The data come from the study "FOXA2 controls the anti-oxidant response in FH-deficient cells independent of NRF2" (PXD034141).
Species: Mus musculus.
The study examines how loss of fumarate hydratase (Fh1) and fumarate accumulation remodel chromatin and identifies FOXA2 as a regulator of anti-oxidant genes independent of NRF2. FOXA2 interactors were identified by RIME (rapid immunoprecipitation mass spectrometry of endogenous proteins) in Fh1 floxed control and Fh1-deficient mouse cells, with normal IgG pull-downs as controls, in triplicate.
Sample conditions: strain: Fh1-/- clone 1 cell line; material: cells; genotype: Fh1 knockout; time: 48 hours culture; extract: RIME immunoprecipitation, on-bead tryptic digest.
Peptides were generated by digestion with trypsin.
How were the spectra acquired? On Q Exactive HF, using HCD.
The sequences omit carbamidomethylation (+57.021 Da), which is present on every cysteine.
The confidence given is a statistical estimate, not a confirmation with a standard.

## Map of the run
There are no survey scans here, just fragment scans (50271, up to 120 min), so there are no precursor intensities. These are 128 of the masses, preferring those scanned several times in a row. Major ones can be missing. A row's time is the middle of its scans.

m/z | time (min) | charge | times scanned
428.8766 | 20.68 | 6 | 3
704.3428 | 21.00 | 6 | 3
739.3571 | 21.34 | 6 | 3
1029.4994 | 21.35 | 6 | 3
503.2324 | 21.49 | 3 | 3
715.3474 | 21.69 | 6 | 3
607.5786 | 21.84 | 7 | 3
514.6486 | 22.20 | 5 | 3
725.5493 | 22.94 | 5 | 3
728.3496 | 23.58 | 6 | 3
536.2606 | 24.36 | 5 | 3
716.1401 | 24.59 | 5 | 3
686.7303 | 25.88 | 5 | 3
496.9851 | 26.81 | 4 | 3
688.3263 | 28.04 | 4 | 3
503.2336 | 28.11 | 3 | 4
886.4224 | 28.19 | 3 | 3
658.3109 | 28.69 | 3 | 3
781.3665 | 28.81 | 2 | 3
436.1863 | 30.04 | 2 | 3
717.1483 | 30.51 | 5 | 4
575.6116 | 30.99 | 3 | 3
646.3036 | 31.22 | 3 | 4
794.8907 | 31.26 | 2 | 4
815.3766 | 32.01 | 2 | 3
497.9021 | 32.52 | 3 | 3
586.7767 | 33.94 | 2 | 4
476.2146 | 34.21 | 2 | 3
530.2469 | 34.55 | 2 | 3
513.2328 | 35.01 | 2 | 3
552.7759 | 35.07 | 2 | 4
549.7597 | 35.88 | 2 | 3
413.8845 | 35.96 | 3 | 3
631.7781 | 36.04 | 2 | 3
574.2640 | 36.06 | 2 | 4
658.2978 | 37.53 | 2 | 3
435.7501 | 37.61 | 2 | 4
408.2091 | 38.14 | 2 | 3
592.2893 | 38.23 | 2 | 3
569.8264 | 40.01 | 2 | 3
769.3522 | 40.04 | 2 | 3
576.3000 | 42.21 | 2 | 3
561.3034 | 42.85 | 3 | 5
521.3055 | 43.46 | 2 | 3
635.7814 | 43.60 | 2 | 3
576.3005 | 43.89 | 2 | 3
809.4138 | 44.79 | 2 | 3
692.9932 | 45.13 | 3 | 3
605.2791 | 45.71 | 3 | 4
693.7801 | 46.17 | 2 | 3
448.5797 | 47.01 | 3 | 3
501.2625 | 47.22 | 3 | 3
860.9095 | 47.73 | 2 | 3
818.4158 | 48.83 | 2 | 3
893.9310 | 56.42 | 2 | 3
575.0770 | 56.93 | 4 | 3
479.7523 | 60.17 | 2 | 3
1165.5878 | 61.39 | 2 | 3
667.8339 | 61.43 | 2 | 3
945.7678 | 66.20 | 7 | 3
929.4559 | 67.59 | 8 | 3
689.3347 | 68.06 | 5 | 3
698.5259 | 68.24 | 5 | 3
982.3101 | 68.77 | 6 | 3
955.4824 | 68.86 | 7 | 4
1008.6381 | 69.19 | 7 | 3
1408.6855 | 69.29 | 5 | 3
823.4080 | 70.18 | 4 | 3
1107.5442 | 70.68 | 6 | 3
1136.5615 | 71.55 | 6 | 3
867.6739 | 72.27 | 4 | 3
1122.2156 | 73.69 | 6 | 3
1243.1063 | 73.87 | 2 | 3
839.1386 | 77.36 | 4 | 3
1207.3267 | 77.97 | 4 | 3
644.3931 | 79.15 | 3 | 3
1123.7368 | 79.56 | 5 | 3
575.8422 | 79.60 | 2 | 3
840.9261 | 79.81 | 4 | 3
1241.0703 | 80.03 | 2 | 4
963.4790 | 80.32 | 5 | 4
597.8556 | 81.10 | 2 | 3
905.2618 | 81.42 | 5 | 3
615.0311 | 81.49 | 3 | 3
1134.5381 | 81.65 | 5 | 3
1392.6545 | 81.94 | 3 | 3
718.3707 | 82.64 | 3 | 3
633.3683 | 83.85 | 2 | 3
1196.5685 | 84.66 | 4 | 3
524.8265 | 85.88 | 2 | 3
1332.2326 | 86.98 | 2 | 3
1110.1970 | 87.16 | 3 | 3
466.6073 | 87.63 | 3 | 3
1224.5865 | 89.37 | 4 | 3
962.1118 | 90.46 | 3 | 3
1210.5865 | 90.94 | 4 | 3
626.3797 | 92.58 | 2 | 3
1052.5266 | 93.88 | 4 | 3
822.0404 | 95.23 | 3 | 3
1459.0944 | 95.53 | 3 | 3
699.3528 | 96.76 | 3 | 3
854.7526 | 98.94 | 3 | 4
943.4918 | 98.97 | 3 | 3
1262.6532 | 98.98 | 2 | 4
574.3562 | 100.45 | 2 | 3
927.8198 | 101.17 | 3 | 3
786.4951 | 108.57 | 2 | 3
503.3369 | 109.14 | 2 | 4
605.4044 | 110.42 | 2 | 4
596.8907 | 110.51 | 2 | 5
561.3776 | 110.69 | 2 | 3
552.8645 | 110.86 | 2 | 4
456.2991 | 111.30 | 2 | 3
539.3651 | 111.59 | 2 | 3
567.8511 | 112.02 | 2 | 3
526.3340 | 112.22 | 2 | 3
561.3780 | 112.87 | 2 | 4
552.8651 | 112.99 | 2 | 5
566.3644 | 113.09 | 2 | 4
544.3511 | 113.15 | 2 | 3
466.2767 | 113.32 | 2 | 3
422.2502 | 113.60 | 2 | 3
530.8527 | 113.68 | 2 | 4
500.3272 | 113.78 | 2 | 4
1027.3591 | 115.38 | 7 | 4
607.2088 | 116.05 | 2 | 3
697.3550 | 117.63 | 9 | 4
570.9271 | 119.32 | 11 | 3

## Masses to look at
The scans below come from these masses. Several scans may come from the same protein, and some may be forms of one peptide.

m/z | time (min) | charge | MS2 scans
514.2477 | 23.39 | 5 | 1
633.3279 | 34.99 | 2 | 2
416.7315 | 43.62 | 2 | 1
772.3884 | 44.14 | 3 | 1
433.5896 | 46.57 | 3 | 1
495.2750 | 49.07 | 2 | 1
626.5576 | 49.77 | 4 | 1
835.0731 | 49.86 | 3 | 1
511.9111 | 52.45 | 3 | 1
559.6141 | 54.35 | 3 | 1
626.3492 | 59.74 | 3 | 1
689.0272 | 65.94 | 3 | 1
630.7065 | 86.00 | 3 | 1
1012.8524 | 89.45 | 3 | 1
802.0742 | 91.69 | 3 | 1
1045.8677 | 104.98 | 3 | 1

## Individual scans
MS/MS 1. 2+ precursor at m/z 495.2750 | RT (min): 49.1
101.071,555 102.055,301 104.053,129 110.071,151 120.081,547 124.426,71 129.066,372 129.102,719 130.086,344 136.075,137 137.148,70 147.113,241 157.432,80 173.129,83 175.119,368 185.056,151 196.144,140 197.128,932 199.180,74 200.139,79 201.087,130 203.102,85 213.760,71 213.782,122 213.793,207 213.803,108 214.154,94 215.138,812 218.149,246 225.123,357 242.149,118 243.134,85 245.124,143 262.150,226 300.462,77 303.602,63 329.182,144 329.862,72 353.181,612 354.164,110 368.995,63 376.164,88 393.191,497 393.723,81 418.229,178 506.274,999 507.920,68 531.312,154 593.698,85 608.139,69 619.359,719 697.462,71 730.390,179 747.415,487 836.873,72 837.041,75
ID: EIQILMSR
Probability: 0.99
Matched peaks:
* 101.071 = imm Q
* 102.055 = a1+
* 104.053 = imm M
* 175.119 = y1+
* 214.154 = internal IQ-CO
* 215.138 = a2+
* 225.123 = b2-H2O+
* 242.149 = internal IQ
* 243.134 = b2+
* 245.124 = y2-NH3+
* 262.150 = y2+
* 353.181 = b3-H2O+
* 354.164 = b3-NH3+
* 376.164 = y3-NH3+
* 393.191 = y3+
* 506.274 = y4+
* 619.359 = y5+
* 730.390 = y6-NH3+
* 747.415 = y6+

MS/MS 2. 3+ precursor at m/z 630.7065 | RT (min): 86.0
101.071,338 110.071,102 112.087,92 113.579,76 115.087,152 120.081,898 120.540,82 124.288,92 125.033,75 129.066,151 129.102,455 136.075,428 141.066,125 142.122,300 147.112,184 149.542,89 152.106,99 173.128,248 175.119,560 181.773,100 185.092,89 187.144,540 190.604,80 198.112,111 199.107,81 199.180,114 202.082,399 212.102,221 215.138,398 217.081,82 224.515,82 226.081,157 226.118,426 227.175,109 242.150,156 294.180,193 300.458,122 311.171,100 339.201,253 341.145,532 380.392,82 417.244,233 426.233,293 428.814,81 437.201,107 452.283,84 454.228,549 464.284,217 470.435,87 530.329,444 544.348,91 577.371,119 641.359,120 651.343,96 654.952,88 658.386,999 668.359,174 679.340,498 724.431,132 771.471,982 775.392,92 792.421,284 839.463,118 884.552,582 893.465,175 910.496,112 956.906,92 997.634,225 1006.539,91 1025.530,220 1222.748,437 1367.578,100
ID: ITPENLPQILLQLK[+114.0317]R
Probability: 0.90
Matched peaks:
* 101.071 = imm Q
* 112.087 = imm R-NH3
* 175.119 = y1+
* 187.144 = a2+
* 215.138 = b2+
* 294.180 = b3-H2O+
* 339.201 = internal LPQ
* 341.145 = internal PEN
* 417.244 = y2+
* 452.283 = internal LPQI
* 454.228 = internal PENL
* 530.329 = y3+
* 641.359 = y4-NH3+
* 658.386 = y4+
* 668.359 = b6+
* 679.340 = internal PENLPQ
* 771.471 = y5+
* 884.552 = y6+
* 893.465 = b8+
* 997.634 = y7+
* 1222.748 = y9+

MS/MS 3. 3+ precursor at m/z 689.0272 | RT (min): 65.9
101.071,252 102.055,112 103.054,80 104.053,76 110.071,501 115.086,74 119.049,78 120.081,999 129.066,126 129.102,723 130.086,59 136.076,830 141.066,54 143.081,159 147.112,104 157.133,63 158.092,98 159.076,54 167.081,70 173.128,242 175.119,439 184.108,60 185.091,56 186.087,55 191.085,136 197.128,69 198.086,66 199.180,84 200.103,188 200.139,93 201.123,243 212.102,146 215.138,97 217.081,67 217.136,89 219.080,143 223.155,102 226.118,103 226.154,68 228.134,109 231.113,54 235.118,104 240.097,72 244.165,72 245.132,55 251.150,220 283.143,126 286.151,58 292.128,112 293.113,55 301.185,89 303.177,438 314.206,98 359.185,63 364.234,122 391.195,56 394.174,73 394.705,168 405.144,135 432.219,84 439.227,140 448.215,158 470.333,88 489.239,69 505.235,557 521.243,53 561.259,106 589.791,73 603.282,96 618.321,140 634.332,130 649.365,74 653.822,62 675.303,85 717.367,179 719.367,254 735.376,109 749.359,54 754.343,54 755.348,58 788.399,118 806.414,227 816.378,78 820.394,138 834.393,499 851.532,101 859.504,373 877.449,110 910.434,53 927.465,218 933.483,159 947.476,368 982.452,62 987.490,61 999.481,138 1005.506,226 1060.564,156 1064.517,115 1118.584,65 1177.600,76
ID: HPGAASLTAAQLLDTLGGTDR
Probability: 0.99
Matched peaks:
* 101.071 = imm Q
* 110.071 = imm H
* 158.092 = y1-NH3+
* 175.119 = y1+
* 200.103 = internal GAA
* 226.118 = internal PGA
* 228.134 = internal LGG
* 235.118 = b2+
* 359.185 = b8-H2O++
* 391.195 = y3+
* 394.705 = b9-H2O++
* 439.227 = b10++
* 448.215 = y4+
* 505.235 = y5+
* 521.243 = b6+
* 618.321 = y6+
* 634.332 = b7+
* 717.367 = b8-H2O+
* 719.367 = y7+
* 735.376 = b8+
* 788.399 = b9-H2O+
* 806.414 = b9+
* 816.378 = y8-H2O+
* 834.393 = y8+
* 877.449 = b10+
* 947.476 = y9+
* 987.490 = b11-H2O+
* 1005.506 = b11+
* 1060.564 = y10+
* 1118.584 = b12+

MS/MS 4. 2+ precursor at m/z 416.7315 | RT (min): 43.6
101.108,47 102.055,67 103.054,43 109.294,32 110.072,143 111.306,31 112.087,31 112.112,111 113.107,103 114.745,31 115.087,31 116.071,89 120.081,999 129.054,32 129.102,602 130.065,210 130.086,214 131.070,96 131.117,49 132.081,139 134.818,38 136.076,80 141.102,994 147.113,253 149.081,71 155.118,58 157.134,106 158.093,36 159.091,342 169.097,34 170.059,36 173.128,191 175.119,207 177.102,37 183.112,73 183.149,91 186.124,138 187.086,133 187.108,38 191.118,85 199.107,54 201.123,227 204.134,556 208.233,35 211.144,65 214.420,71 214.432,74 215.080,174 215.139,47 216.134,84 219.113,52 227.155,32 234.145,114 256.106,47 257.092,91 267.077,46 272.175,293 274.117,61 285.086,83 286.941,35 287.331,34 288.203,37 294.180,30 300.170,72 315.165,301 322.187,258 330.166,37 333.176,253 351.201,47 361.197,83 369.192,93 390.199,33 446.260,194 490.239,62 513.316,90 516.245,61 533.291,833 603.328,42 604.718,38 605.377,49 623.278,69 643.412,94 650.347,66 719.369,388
ID: IWSLEGK
Probability: 0.99
Matched peaks:
* 101.108 = imm K
* 102.055 = imm E
* 129.102 = y1-H2O+
* 130.086 = y1-NH3+
* 147.113 = y1+
* 159.091 = imm W
* 186.124 = y2-H2O+
* 187.108 = y2-NH3+
* 204.134 = y2+
* 272.175 = a2+
* 300.170 = b2+
* 315.165 = y3-H2O+
* 330.166 = internal SLE
* 333.176 = y3+
* 369.192 = b3-H2O+
* 446.260 = y4+
* 516.245 = internal WSLE
* 533.291 = y5+
* 719.369 = y6+

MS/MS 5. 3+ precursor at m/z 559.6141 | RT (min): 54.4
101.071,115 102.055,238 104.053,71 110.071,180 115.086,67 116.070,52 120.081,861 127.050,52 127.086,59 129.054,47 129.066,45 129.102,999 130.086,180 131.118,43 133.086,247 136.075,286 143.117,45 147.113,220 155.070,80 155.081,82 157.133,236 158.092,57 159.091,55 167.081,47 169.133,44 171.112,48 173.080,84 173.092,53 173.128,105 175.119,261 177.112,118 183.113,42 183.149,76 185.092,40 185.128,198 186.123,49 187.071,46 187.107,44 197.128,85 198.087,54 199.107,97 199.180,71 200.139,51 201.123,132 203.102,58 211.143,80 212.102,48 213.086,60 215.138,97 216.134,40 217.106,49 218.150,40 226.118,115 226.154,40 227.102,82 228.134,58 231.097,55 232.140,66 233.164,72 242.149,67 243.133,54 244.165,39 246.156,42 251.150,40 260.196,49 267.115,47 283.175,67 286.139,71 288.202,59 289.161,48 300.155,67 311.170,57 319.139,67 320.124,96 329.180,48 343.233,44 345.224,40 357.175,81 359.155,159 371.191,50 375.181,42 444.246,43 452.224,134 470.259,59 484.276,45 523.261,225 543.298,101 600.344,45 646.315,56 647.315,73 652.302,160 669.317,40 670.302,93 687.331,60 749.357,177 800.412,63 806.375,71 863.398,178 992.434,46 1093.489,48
ID: LAVDALTEGGPEAYNR isolated at M+1
Probability: 0.99
Matched peaks:
* 102.055 = imm E
* 136.075 = imm Y
* 157.133 = a2+
* 158.092 = y1-NH3+
* 175.119 = y1+
* 185.128 = b2+
* 212.102 = internal GGP
* 286.139 = internal AVD
* 289.161 = y2+
* 300.155 = internal DAL
* 357.175 = internal AVDA
* 375.181 = y6++
* 452.224 = y3+
* 470.259 = b5+
* 523.261 = y4+
* 652.302 = y5+
* 749.357 = y6+
* 806.375 = y7+
* 863.398 = y8+
* 992.434 = y9+
* 1093.489 = y10+

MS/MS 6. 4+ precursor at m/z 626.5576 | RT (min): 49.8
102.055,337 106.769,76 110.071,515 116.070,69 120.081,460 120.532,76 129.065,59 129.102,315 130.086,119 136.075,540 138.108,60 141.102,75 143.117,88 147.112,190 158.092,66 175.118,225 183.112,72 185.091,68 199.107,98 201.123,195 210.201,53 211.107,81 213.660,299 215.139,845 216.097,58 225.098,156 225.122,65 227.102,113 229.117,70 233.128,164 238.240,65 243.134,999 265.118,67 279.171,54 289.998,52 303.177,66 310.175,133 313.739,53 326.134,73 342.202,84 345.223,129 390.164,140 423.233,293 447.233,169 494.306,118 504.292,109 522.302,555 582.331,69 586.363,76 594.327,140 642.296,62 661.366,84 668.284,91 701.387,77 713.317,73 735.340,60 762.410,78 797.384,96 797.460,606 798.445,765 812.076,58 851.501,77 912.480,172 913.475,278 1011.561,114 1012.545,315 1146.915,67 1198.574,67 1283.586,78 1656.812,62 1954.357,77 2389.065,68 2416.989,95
ID: HSVVVPYEPPEAGSEYTTIHYK
Probability: 0.90
Matched peaks:
* 102.055 = imm E
* 110.071 = imm H
* 129.102 = y1-H2O+
* 130.086 = y1-NH3+
* 136.075 = imm Y
* 147.112 = y1+
* 216.097 = internal AGS
* 225.098 = b2+
* 310.175 = y2+
* 390.164 = internal PYE
* 423.233 = b4+
* 447.233 = y3+
* 494.306 = a5+
* 504.292 = b5-H2O+
* 522.302 = b5+
* 661.366 = y5+
* 713.317 = internal PYEPPE
* 762.410 = y6+
* 1198.574 = y10+
Further peaks fit a co-eluting peptide: LEVDPNIQAVR/2 at m/z 627.34, with y1+ 175.118, b2+ 243.134, b3+ 342.202, y3+ 345.223, y5+ 586.363, y7+ 797.460, y9+ 1011.561

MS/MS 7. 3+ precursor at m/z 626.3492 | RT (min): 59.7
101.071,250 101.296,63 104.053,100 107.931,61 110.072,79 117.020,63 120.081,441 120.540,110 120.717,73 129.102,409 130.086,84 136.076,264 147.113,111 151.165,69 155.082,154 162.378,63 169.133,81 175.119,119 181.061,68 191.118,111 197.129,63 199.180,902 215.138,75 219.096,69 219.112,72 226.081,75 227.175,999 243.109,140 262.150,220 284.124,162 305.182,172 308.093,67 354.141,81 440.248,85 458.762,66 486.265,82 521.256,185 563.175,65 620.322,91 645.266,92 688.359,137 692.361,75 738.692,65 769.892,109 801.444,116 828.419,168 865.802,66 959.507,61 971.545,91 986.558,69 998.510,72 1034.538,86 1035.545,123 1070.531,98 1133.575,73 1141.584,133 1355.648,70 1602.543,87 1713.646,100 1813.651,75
ID: LLLPGELAK[+114.0317]HAVSEGTK
Probability: 0.90
Matched peaks:
* 110.072 = imm H
* 129.102 = y1-H2O+
* 130.086 = y1-NH3+
* 147.113 = y1+
* 199.180 = a2+
* 227.175 = b2+
* 284.124 = internal PGE
* 305.182 = y3+
* 521.256 = y5+
* 620.322 = y6+
* 692.361 = y12++
* 828.419 = y8+
* 1141.584 = y10+

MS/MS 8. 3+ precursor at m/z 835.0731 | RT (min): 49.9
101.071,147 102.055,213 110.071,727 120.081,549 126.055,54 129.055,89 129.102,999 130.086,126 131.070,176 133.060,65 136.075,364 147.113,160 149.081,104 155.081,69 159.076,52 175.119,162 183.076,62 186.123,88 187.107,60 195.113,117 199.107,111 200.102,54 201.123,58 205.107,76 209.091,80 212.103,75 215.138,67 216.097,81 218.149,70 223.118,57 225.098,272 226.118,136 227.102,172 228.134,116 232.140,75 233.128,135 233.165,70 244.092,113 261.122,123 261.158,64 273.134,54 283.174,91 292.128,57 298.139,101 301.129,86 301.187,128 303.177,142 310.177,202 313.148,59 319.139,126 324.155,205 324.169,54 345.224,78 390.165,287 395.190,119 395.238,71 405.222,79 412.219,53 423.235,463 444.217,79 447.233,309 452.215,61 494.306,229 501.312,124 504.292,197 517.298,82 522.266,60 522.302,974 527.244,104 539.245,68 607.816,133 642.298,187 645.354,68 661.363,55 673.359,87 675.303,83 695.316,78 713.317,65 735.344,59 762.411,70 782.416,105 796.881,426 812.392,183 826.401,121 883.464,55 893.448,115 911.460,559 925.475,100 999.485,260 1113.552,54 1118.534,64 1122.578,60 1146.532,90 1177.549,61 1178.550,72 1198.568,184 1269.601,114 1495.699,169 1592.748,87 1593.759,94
Same neutral mass as scan 6, in a different charge state and at about the same time. Recurring here: that scan's b4+, b5+, y1+, y2+, y3+, y5+, y6+ and y10+.
ID: HSVVVPYEPPEAGSEYTTIHYK
Probability: 0.99
Matched peaks:
* 102.055 = imm E
* 110.071 = imm H
* 129.102 = y1-H2O+
* 130.086 = y1-NH3+
* 136.075 = imm Y
* 147.113 = y1+
* 216.097 = internal AGS
* 225.098 = b2+
* 298.139 = internal PEA
* 310.177 = y2+
* 324.155 = internal EPP
* 324.169 = b3+
* 390.165 = internal PYE
* 395.190 = internal PPEA
* 395.238 = a4+
* 405.222 = b4-H2O+
* 423.235 = b4+
* 447.233 = y3+
* 452.215 = internal PPEAG
* 494.306 = a5+
* 504.292 = b5-H2O+
* 522.302 = b5+
* 539.245 = internal PPEAGS
* 661.363 = y5+
* 762.411 = y6+
* 782.416 = b7+
* 796.881 = y14++
* 883.464 = a8+
* 893.448 = b8-H2O+
* 911.460 = b8+
* 925.475 = y7+
* 1198.568 = y10+
* 1269.601 = y11+
* 1495.699 = y13+
* 1592.748 = y14+
* 1593.759 = y14+ 13C

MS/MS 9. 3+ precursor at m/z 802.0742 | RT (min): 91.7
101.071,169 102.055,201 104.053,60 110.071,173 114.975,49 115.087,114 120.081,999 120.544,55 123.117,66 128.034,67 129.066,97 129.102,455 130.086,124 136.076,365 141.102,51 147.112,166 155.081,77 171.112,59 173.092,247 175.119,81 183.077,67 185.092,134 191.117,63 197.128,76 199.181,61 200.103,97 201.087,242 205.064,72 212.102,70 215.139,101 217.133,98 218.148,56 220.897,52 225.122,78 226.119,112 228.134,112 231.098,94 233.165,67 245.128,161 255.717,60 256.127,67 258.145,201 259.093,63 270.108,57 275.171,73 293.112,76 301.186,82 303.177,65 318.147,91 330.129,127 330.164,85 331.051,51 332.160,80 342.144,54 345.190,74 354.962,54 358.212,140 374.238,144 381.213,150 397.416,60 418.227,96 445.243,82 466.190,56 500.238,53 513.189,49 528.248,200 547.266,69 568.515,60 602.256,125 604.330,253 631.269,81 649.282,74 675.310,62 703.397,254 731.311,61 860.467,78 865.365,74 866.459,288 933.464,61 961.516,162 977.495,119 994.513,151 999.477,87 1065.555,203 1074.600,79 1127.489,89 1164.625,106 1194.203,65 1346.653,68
ID: AEEFTAFSPFLVAQYVTEVQK
Probability: 0.99
Matched peaks:
* 101.071 = imm Q
* 102.055 = imm E
* 120.081 = imm F
* 129.102 = y1-H2O+
* 130.086 = y1-NH3+
* 136.076 = imm Y
* 147.112 = y1+
* 171.112 = internal VA
* 173.092 = a2+
* 183.077 = b2-H2O+
* 185.092 = internal SP
* 200.103 = internal AQ
* 201.087 = b2+
* 217.133 = internal PF-CO
* 228.134 = internal VQ
* 231.098 = internal TE
* 245.128 = internal PF
* 258.145 = y2-NH3+
* 259.093 = internal EE
* 275.171 = y2+
* 330.129 = b3+
* 330.164 = internal VTE
* 332.160 = internal FSP
* 358.212 = internal PFL
* 374.238 = y3+
* 445.243 = internal SPFL
* 604.330 = y5+
* 631.269 = b6-H2O+
* 649.282 = b6+
* 703.397 = y6+
* 865.365 = b8-H2O+
* 866.459 = y7+
* 977.495 = y8-NH3+
* 994.513 = y8+
* 1065.555 = y9+
* 1164.625 = y10+

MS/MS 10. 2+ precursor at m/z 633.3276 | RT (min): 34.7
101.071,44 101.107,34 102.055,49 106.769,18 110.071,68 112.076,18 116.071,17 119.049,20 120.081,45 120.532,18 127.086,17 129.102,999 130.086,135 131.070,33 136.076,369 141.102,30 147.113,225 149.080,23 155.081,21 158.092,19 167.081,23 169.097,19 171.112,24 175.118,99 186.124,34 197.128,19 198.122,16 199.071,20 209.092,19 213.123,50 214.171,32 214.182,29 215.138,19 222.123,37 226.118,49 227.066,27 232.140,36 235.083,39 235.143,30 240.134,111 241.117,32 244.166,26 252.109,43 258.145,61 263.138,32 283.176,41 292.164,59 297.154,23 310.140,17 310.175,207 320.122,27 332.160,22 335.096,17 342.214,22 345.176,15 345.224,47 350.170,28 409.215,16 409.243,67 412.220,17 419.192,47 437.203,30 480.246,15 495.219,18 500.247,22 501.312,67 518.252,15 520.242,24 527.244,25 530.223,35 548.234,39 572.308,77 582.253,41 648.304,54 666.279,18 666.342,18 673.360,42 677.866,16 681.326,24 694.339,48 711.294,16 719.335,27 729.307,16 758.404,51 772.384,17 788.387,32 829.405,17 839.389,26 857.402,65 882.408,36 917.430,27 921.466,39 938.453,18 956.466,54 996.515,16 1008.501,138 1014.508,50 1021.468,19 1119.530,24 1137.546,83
ID: KESYSVYVYK
Probability: 0.90
Matched peaks:
* 101.107 = a1+
* 102.055 = imm E
* 129.102 = y1-H2O+
* 130.086 = y1-NH3+
* 136.076 = imm Y
* 147.113 = y1+
* 240.134 = b2-H2O+
* 241.117 = b2-NH3+
* 258.145 = b2+
* 292.164 = y2-H2O+
* 310.175 = y2+
* 332.160 = internal YSV-H2O
* 345.176 = b3+
* 350.170 = internal YSV
* 409.243 = y3+
* 437.203 = internal SYSV
* 572.308 = y4+
* 666.342 = a6+
* 694.339 = b6+
* 758.404 = y6+
* 829.405 = a7+
* 839.389 = b7-H2O+
* 857.402 = b7+
* 921.466 = y7+
* 938.453 = b8-H2O+
* 956.466 = b8+
* 1008.501 = y8+
* 1119.530 = b9+
* 1137.546 = y9+

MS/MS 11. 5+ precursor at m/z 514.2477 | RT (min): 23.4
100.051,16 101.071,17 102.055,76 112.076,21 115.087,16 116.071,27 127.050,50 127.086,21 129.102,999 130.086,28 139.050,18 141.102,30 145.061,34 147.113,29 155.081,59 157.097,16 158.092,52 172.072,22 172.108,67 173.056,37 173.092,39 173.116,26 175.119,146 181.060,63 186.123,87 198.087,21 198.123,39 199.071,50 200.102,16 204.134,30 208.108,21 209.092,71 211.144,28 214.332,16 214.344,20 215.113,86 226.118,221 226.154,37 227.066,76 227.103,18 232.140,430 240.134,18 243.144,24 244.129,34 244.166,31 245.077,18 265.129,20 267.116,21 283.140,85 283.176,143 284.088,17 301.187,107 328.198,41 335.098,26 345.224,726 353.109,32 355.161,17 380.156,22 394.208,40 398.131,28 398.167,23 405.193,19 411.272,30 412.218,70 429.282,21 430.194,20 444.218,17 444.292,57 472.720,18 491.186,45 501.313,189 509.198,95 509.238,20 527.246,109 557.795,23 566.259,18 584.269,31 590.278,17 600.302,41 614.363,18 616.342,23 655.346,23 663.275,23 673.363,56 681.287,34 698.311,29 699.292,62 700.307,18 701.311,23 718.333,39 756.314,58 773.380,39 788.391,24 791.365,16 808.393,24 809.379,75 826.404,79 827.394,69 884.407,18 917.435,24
ID: unknown

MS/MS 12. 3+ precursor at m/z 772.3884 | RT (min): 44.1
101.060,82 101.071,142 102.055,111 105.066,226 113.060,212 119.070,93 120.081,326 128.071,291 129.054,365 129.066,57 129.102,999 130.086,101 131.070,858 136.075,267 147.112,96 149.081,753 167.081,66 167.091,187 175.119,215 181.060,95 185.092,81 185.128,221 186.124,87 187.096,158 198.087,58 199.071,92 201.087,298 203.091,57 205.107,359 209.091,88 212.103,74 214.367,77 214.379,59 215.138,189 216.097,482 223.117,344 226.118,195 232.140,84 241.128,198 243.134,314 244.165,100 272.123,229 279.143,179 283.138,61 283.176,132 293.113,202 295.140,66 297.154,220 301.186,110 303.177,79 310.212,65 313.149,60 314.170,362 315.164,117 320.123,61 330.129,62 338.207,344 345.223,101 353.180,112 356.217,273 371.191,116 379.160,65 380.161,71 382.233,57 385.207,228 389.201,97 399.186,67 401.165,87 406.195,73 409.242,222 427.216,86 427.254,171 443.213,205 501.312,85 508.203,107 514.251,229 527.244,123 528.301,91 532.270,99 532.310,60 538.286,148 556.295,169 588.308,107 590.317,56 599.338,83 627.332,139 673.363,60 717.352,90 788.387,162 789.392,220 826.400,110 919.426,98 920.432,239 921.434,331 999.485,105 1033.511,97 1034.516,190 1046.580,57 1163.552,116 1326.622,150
ID: ALEAAAQESQGLDSSLDAASRPK
Probability: 0.20
Not ruled out: EEAALLHEEATM[+15.9949]TIEELLTR (prob. 0.10)
Another sequence also explains some of the peaks.
Matched peaks for the first candidate:
* 101.071 = imm Q
* 102.055 = imm E
* 129.102 = y1-H2O+
* 130.086 = y1-NH3+
* 147.112 = y1+
* 185.128 = b2+
* 244.165 = y2+
* 314.170 = b3+
* 385.207 = b4+

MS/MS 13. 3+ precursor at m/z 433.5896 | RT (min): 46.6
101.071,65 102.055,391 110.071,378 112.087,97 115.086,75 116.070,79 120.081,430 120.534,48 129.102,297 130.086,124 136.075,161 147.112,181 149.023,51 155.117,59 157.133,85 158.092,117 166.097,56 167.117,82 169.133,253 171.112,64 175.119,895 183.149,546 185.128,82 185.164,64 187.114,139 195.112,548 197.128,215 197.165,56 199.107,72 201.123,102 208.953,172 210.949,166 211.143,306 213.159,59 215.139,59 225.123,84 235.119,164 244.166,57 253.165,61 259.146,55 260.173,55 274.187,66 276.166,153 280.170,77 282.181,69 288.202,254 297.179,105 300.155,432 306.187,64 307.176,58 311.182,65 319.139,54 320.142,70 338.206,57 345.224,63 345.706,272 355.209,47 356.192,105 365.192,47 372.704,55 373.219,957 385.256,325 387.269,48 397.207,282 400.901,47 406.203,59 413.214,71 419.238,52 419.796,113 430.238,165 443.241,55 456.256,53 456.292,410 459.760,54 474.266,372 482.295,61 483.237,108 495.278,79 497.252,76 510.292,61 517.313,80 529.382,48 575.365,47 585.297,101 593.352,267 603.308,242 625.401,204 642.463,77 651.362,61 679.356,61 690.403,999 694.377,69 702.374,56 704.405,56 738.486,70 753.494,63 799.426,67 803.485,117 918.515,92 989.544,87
ID: VPLADIPHAPIR
Probability: 0.99
Matched peaks:
* 110.071 = imm H
* 112.087 = imm R-NH3
* 158.092 = y1-NH3+
* 169.133 = a2+
* 175.119 = y1+
* 197.128 = b2+
* 282.181 = internal PLA
* 288.202 = y2+
* 297.179 = y5++
* 300.155 = internal LAD
* 345.706 = y6++
* 385.256 = y3+
* 397.207 = internal PLAD
* 419.238 = internal IPHA
* 456.292 = y4+
* 459.760 = y8++
* 495.278 = y9++
* 510.292 = internal PLADI
* 593.352 = y5+
* 690.403 = y6+
* 803.485 = y7+
* 918.515 = y8+
* 989.544 = y9+

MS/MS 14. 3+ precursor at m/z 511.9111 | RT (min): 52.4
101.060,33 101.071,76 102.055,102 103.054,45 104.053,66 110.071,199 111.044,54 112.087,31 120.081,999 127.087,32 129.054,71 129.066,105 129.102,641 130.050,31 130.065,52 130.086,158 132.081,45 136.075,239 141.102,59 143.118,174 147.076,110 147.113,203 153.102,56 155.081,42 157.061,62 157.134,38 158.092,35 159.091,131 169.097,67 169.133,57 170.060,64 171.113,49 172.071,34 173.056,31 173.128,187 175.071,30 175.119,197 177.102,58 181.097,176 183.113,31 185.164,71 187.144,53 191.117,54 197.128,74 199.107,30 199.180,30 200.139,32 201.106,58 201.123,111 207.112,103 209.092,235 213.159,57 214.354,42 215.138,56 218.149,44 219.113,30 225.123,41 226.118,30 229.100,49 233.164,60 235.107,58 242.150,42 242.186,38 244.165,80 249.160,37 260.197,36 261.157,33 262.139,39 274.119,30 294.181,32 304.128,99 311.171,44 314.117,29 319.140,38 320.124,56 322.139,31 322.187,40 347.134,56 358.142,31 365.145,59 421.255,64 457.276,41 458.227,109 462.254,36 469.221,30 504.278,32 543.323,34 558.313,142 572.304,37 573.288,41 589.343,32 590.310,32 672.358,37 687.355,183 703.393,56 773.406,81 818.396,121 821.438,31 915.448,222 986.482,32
ID: EPSSFAPMEHVFR
Probability: 0.99
Matched peaks:
* 102.055 = a1+
* 104.053 = imm M
* 110.071 = imm H
* 112.087 = imm R-NH3
* 120.081 = imm F
* 158.092 = y1-NH3+
* 175.119 = y1+
* 199.107 = a2+
* 209.092 = b2-H2O+
* 304.128 = internal SSF-H2O
* 322.139 = internal SSF
* 322.187 = y2+
* 358.142 = internal PME
* 421.255 = y3+
* 458.227 = y7++
* 558.313 = y4+
* 687.355 = y5+
* 818.396 = y6+
* 915.448 = y7+
* 986.482 = y8+

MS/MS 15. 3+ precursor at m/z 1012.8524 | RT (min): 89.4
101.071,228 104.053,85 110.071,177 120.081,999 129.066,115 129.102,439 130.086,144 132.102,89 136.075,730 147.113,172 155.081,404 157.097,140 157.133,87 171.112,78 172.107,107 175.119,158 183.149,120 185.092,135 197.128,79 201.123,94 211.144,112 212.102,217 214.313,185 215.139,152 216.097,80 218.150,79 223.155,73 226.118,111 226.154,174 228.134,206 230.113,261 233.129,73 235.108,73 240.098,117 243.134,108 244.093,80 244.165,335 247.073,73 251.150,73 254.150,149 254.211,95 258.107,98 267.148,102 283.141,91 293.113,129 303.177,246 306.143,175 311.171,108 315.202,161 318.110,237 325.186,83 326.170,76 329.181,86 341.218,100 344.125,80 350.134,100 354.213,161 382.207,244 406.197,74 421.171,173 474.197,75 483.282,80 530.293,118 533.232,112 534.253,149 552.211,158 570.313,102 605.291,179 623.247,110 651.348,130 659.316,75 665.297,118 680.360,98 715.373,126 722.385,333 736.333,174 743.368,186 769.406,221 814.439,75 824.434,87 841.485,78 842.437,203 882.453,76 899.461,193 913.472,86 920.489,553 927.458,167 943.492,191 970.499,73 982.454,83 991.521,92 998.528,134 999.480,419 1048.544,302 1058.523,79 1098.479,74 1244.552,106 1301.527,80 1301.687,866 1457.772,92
ID: MDAYALAPYSGAGPLVGVPGVGAPTPFSFPK isolated at M+2
Probability: 0.90
Matched peaks:
* 104.053 = imm M
* 120.081 = imm F
* 129.102 = y1-H2O+
* 130.086 = y1-NH3+
* 136.075 = imm Y
* 147.113 = y1+
* 216.097 = internal SGA
* 226.118 = internal AGP
* 226.154 = y2-H2O+
* 228.134 = internal VGA
* 244.165 = y2+
* 247.073 = b2+
* 254.150 = internal GVP
* 283.141 = internal GAGP
* 306.143 = internal AYA
* 311.171 = internal GVPG
* 318.110 = b3+
* 325.186 = internal VGAP
* 350.134 = internal DAY
* 382.207 = internal PGVGA
* 421.171 = internal DAYA
* 533.232 = internal PYSGAG
* 552.211 = b5+
* 651.348 = y13++
* 665.297 = b6+
* 722.385 = y6+
* 736.333 = b7+
* 920.489 = y8+
* 991.521 = y9+
* 1048.544 = y10+
* 1301.687 = y13+
* 1457.772 = y15+

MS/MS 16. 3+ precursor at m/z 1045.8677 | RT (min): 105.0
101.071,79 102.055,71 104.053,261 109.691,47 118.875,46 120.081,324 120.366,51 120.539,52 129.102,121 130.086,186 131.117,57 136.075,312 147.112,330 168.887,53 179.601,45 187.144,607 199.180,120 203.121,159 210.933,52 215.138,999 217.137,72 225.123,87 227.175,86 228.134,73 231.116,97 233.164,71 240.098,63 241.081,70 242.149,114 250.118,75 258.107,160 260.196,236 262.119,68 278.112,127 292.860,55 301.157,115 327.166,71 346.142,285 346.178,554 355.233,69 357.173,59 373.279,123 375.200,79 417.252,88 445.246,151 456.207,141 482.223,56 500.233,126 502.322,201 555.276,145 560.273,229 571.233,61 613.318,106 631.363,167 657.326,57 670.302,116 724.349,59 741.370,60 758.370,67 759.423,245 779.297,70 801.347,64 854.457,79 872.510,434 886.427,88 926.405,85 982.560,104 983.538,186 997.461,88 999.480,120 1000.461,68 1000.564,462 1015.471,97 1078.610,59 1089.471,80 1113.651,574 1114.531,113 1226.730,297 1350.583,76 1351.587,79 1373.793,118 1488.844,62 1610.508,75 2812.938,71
ID: TLMVDPTQEVQENYNFLLQLQEELLK
Probability: 0.99
Matched peaks:
* 101.071 = imm Q
* 102.055 = imm E
* 104.053 = imm M
* 120.081 = imm F
* 129.102 = y1-H2O+
* 130.086 = y1-NH3+
* 136.075 = imm Y
* 147.112 = y1+
* 187.144 = y3++
* 199.180 = internal LL-CO
* 203.121 = internal MV-CO
* 215.138 = b2+
* 227.175 = internal LL
* 228.134 = internal VQ
* 231.116 = internal MV
* 240.098 = internal QE-H2O
* 242.149 = internal LQ
* 250.118 = internal NY-CO
* 258.107 = internal QE
* 260.196 = y2+
* 262.119 = internal NF
* 278.112 = internal NY
* 327.166 = internal PTQ
* 346.142 = internal MVD
* 346.178 = b3+
* 355.233 = internal LLQ
* 357.173 = internal QEV
* 373.279 = y3+
* 375.200 = internal NFL
* 417.252 = a4+
* 445.246 = b4+
* 456.207 = internal PTQE
* 500.233 = internal LQEE
* 502.322 = y4+
* 555.276 = internal PTQEV
* 560.273 = b5+
* 631.363 = y5+
* 657.326 = b6+
* 758.370 = b7+
* 759.423 = y6+
* 872.510 = y7+
* 886.427 = b8+
* 982.560 = y8-H2O+
* 983.538 = y8-NH3+
* 997.461 = b9-H2O+
* 1000.564 = y8+
* 1015.471 = b9+
* 1113.651 = y9+
* 1114.531 = b10+
* 1226.730 = y10+
* 1373.793 = y11+

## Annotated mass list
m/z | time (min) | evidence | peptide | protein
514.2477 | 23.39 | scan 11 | no label | -
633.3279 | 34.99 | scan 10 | KESYSVYVYK | H2bc7 (or a close relative)
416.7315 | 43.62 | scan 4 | IWSLEGK | Wdr12
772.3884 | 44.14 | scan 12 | ALEAAAQESQGLDSSLDAASRPK (only a guess) | -
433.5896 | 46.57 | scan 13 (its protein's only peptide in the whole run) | VPLADIPHAPIR | Dusp14 (rests on one peptide)
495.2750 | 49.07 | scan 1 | EIQILMSR | Nop14
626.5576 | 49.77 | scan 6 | HSVVVPYEPPEAGSEYTTIHYK | Tp53
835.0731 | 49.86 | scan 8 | HSVVVPYEPPEAGSEYTTIHYK | Tp53
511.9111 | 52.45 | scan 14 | EPSSFAPMEHVFR | Utp14a
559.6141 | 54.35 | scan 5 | LAVDALTEGGPEAYNR isolated at M+1 | Fam83h
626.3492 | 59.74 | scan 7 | LLLPGELAK[+114.0317]HAVSEGTK | H2bc7 (or a close relative)
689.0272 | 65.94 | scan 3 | HPGAASLTAAQLLDTLGGTDR | Fam83h
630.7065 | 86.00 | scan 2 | ITPENLPQILLQLK[+114.0317]R | Matr3
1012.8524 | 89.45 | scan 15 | MDAYALAPYSGAGPLVGVPGVGAPTPFSFPK isolated at M+2 | Fam83h
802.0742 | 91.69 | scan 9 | AEEFTAFSPFLVAQYVTEVQK | Urb2
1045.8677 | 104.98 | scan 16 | TLMVDPTQEVQENYNFLLQLQEELLK | Supt16h

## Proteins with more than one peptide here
- Scans 3, 5 and 15: 3 peptides of Protein FAM83H (Fam83h, Q148V8). These scans cover residues 30-45, 294-324 and 801-821 of its 1209 residues.
- Scans 7 and 10: 2 peptides of Histone H2B type 1-F/J/L (H2bc7, P10853). These scans cover residues 35-44 and 101-117 of its 126 residues. Each could also come from a close relative.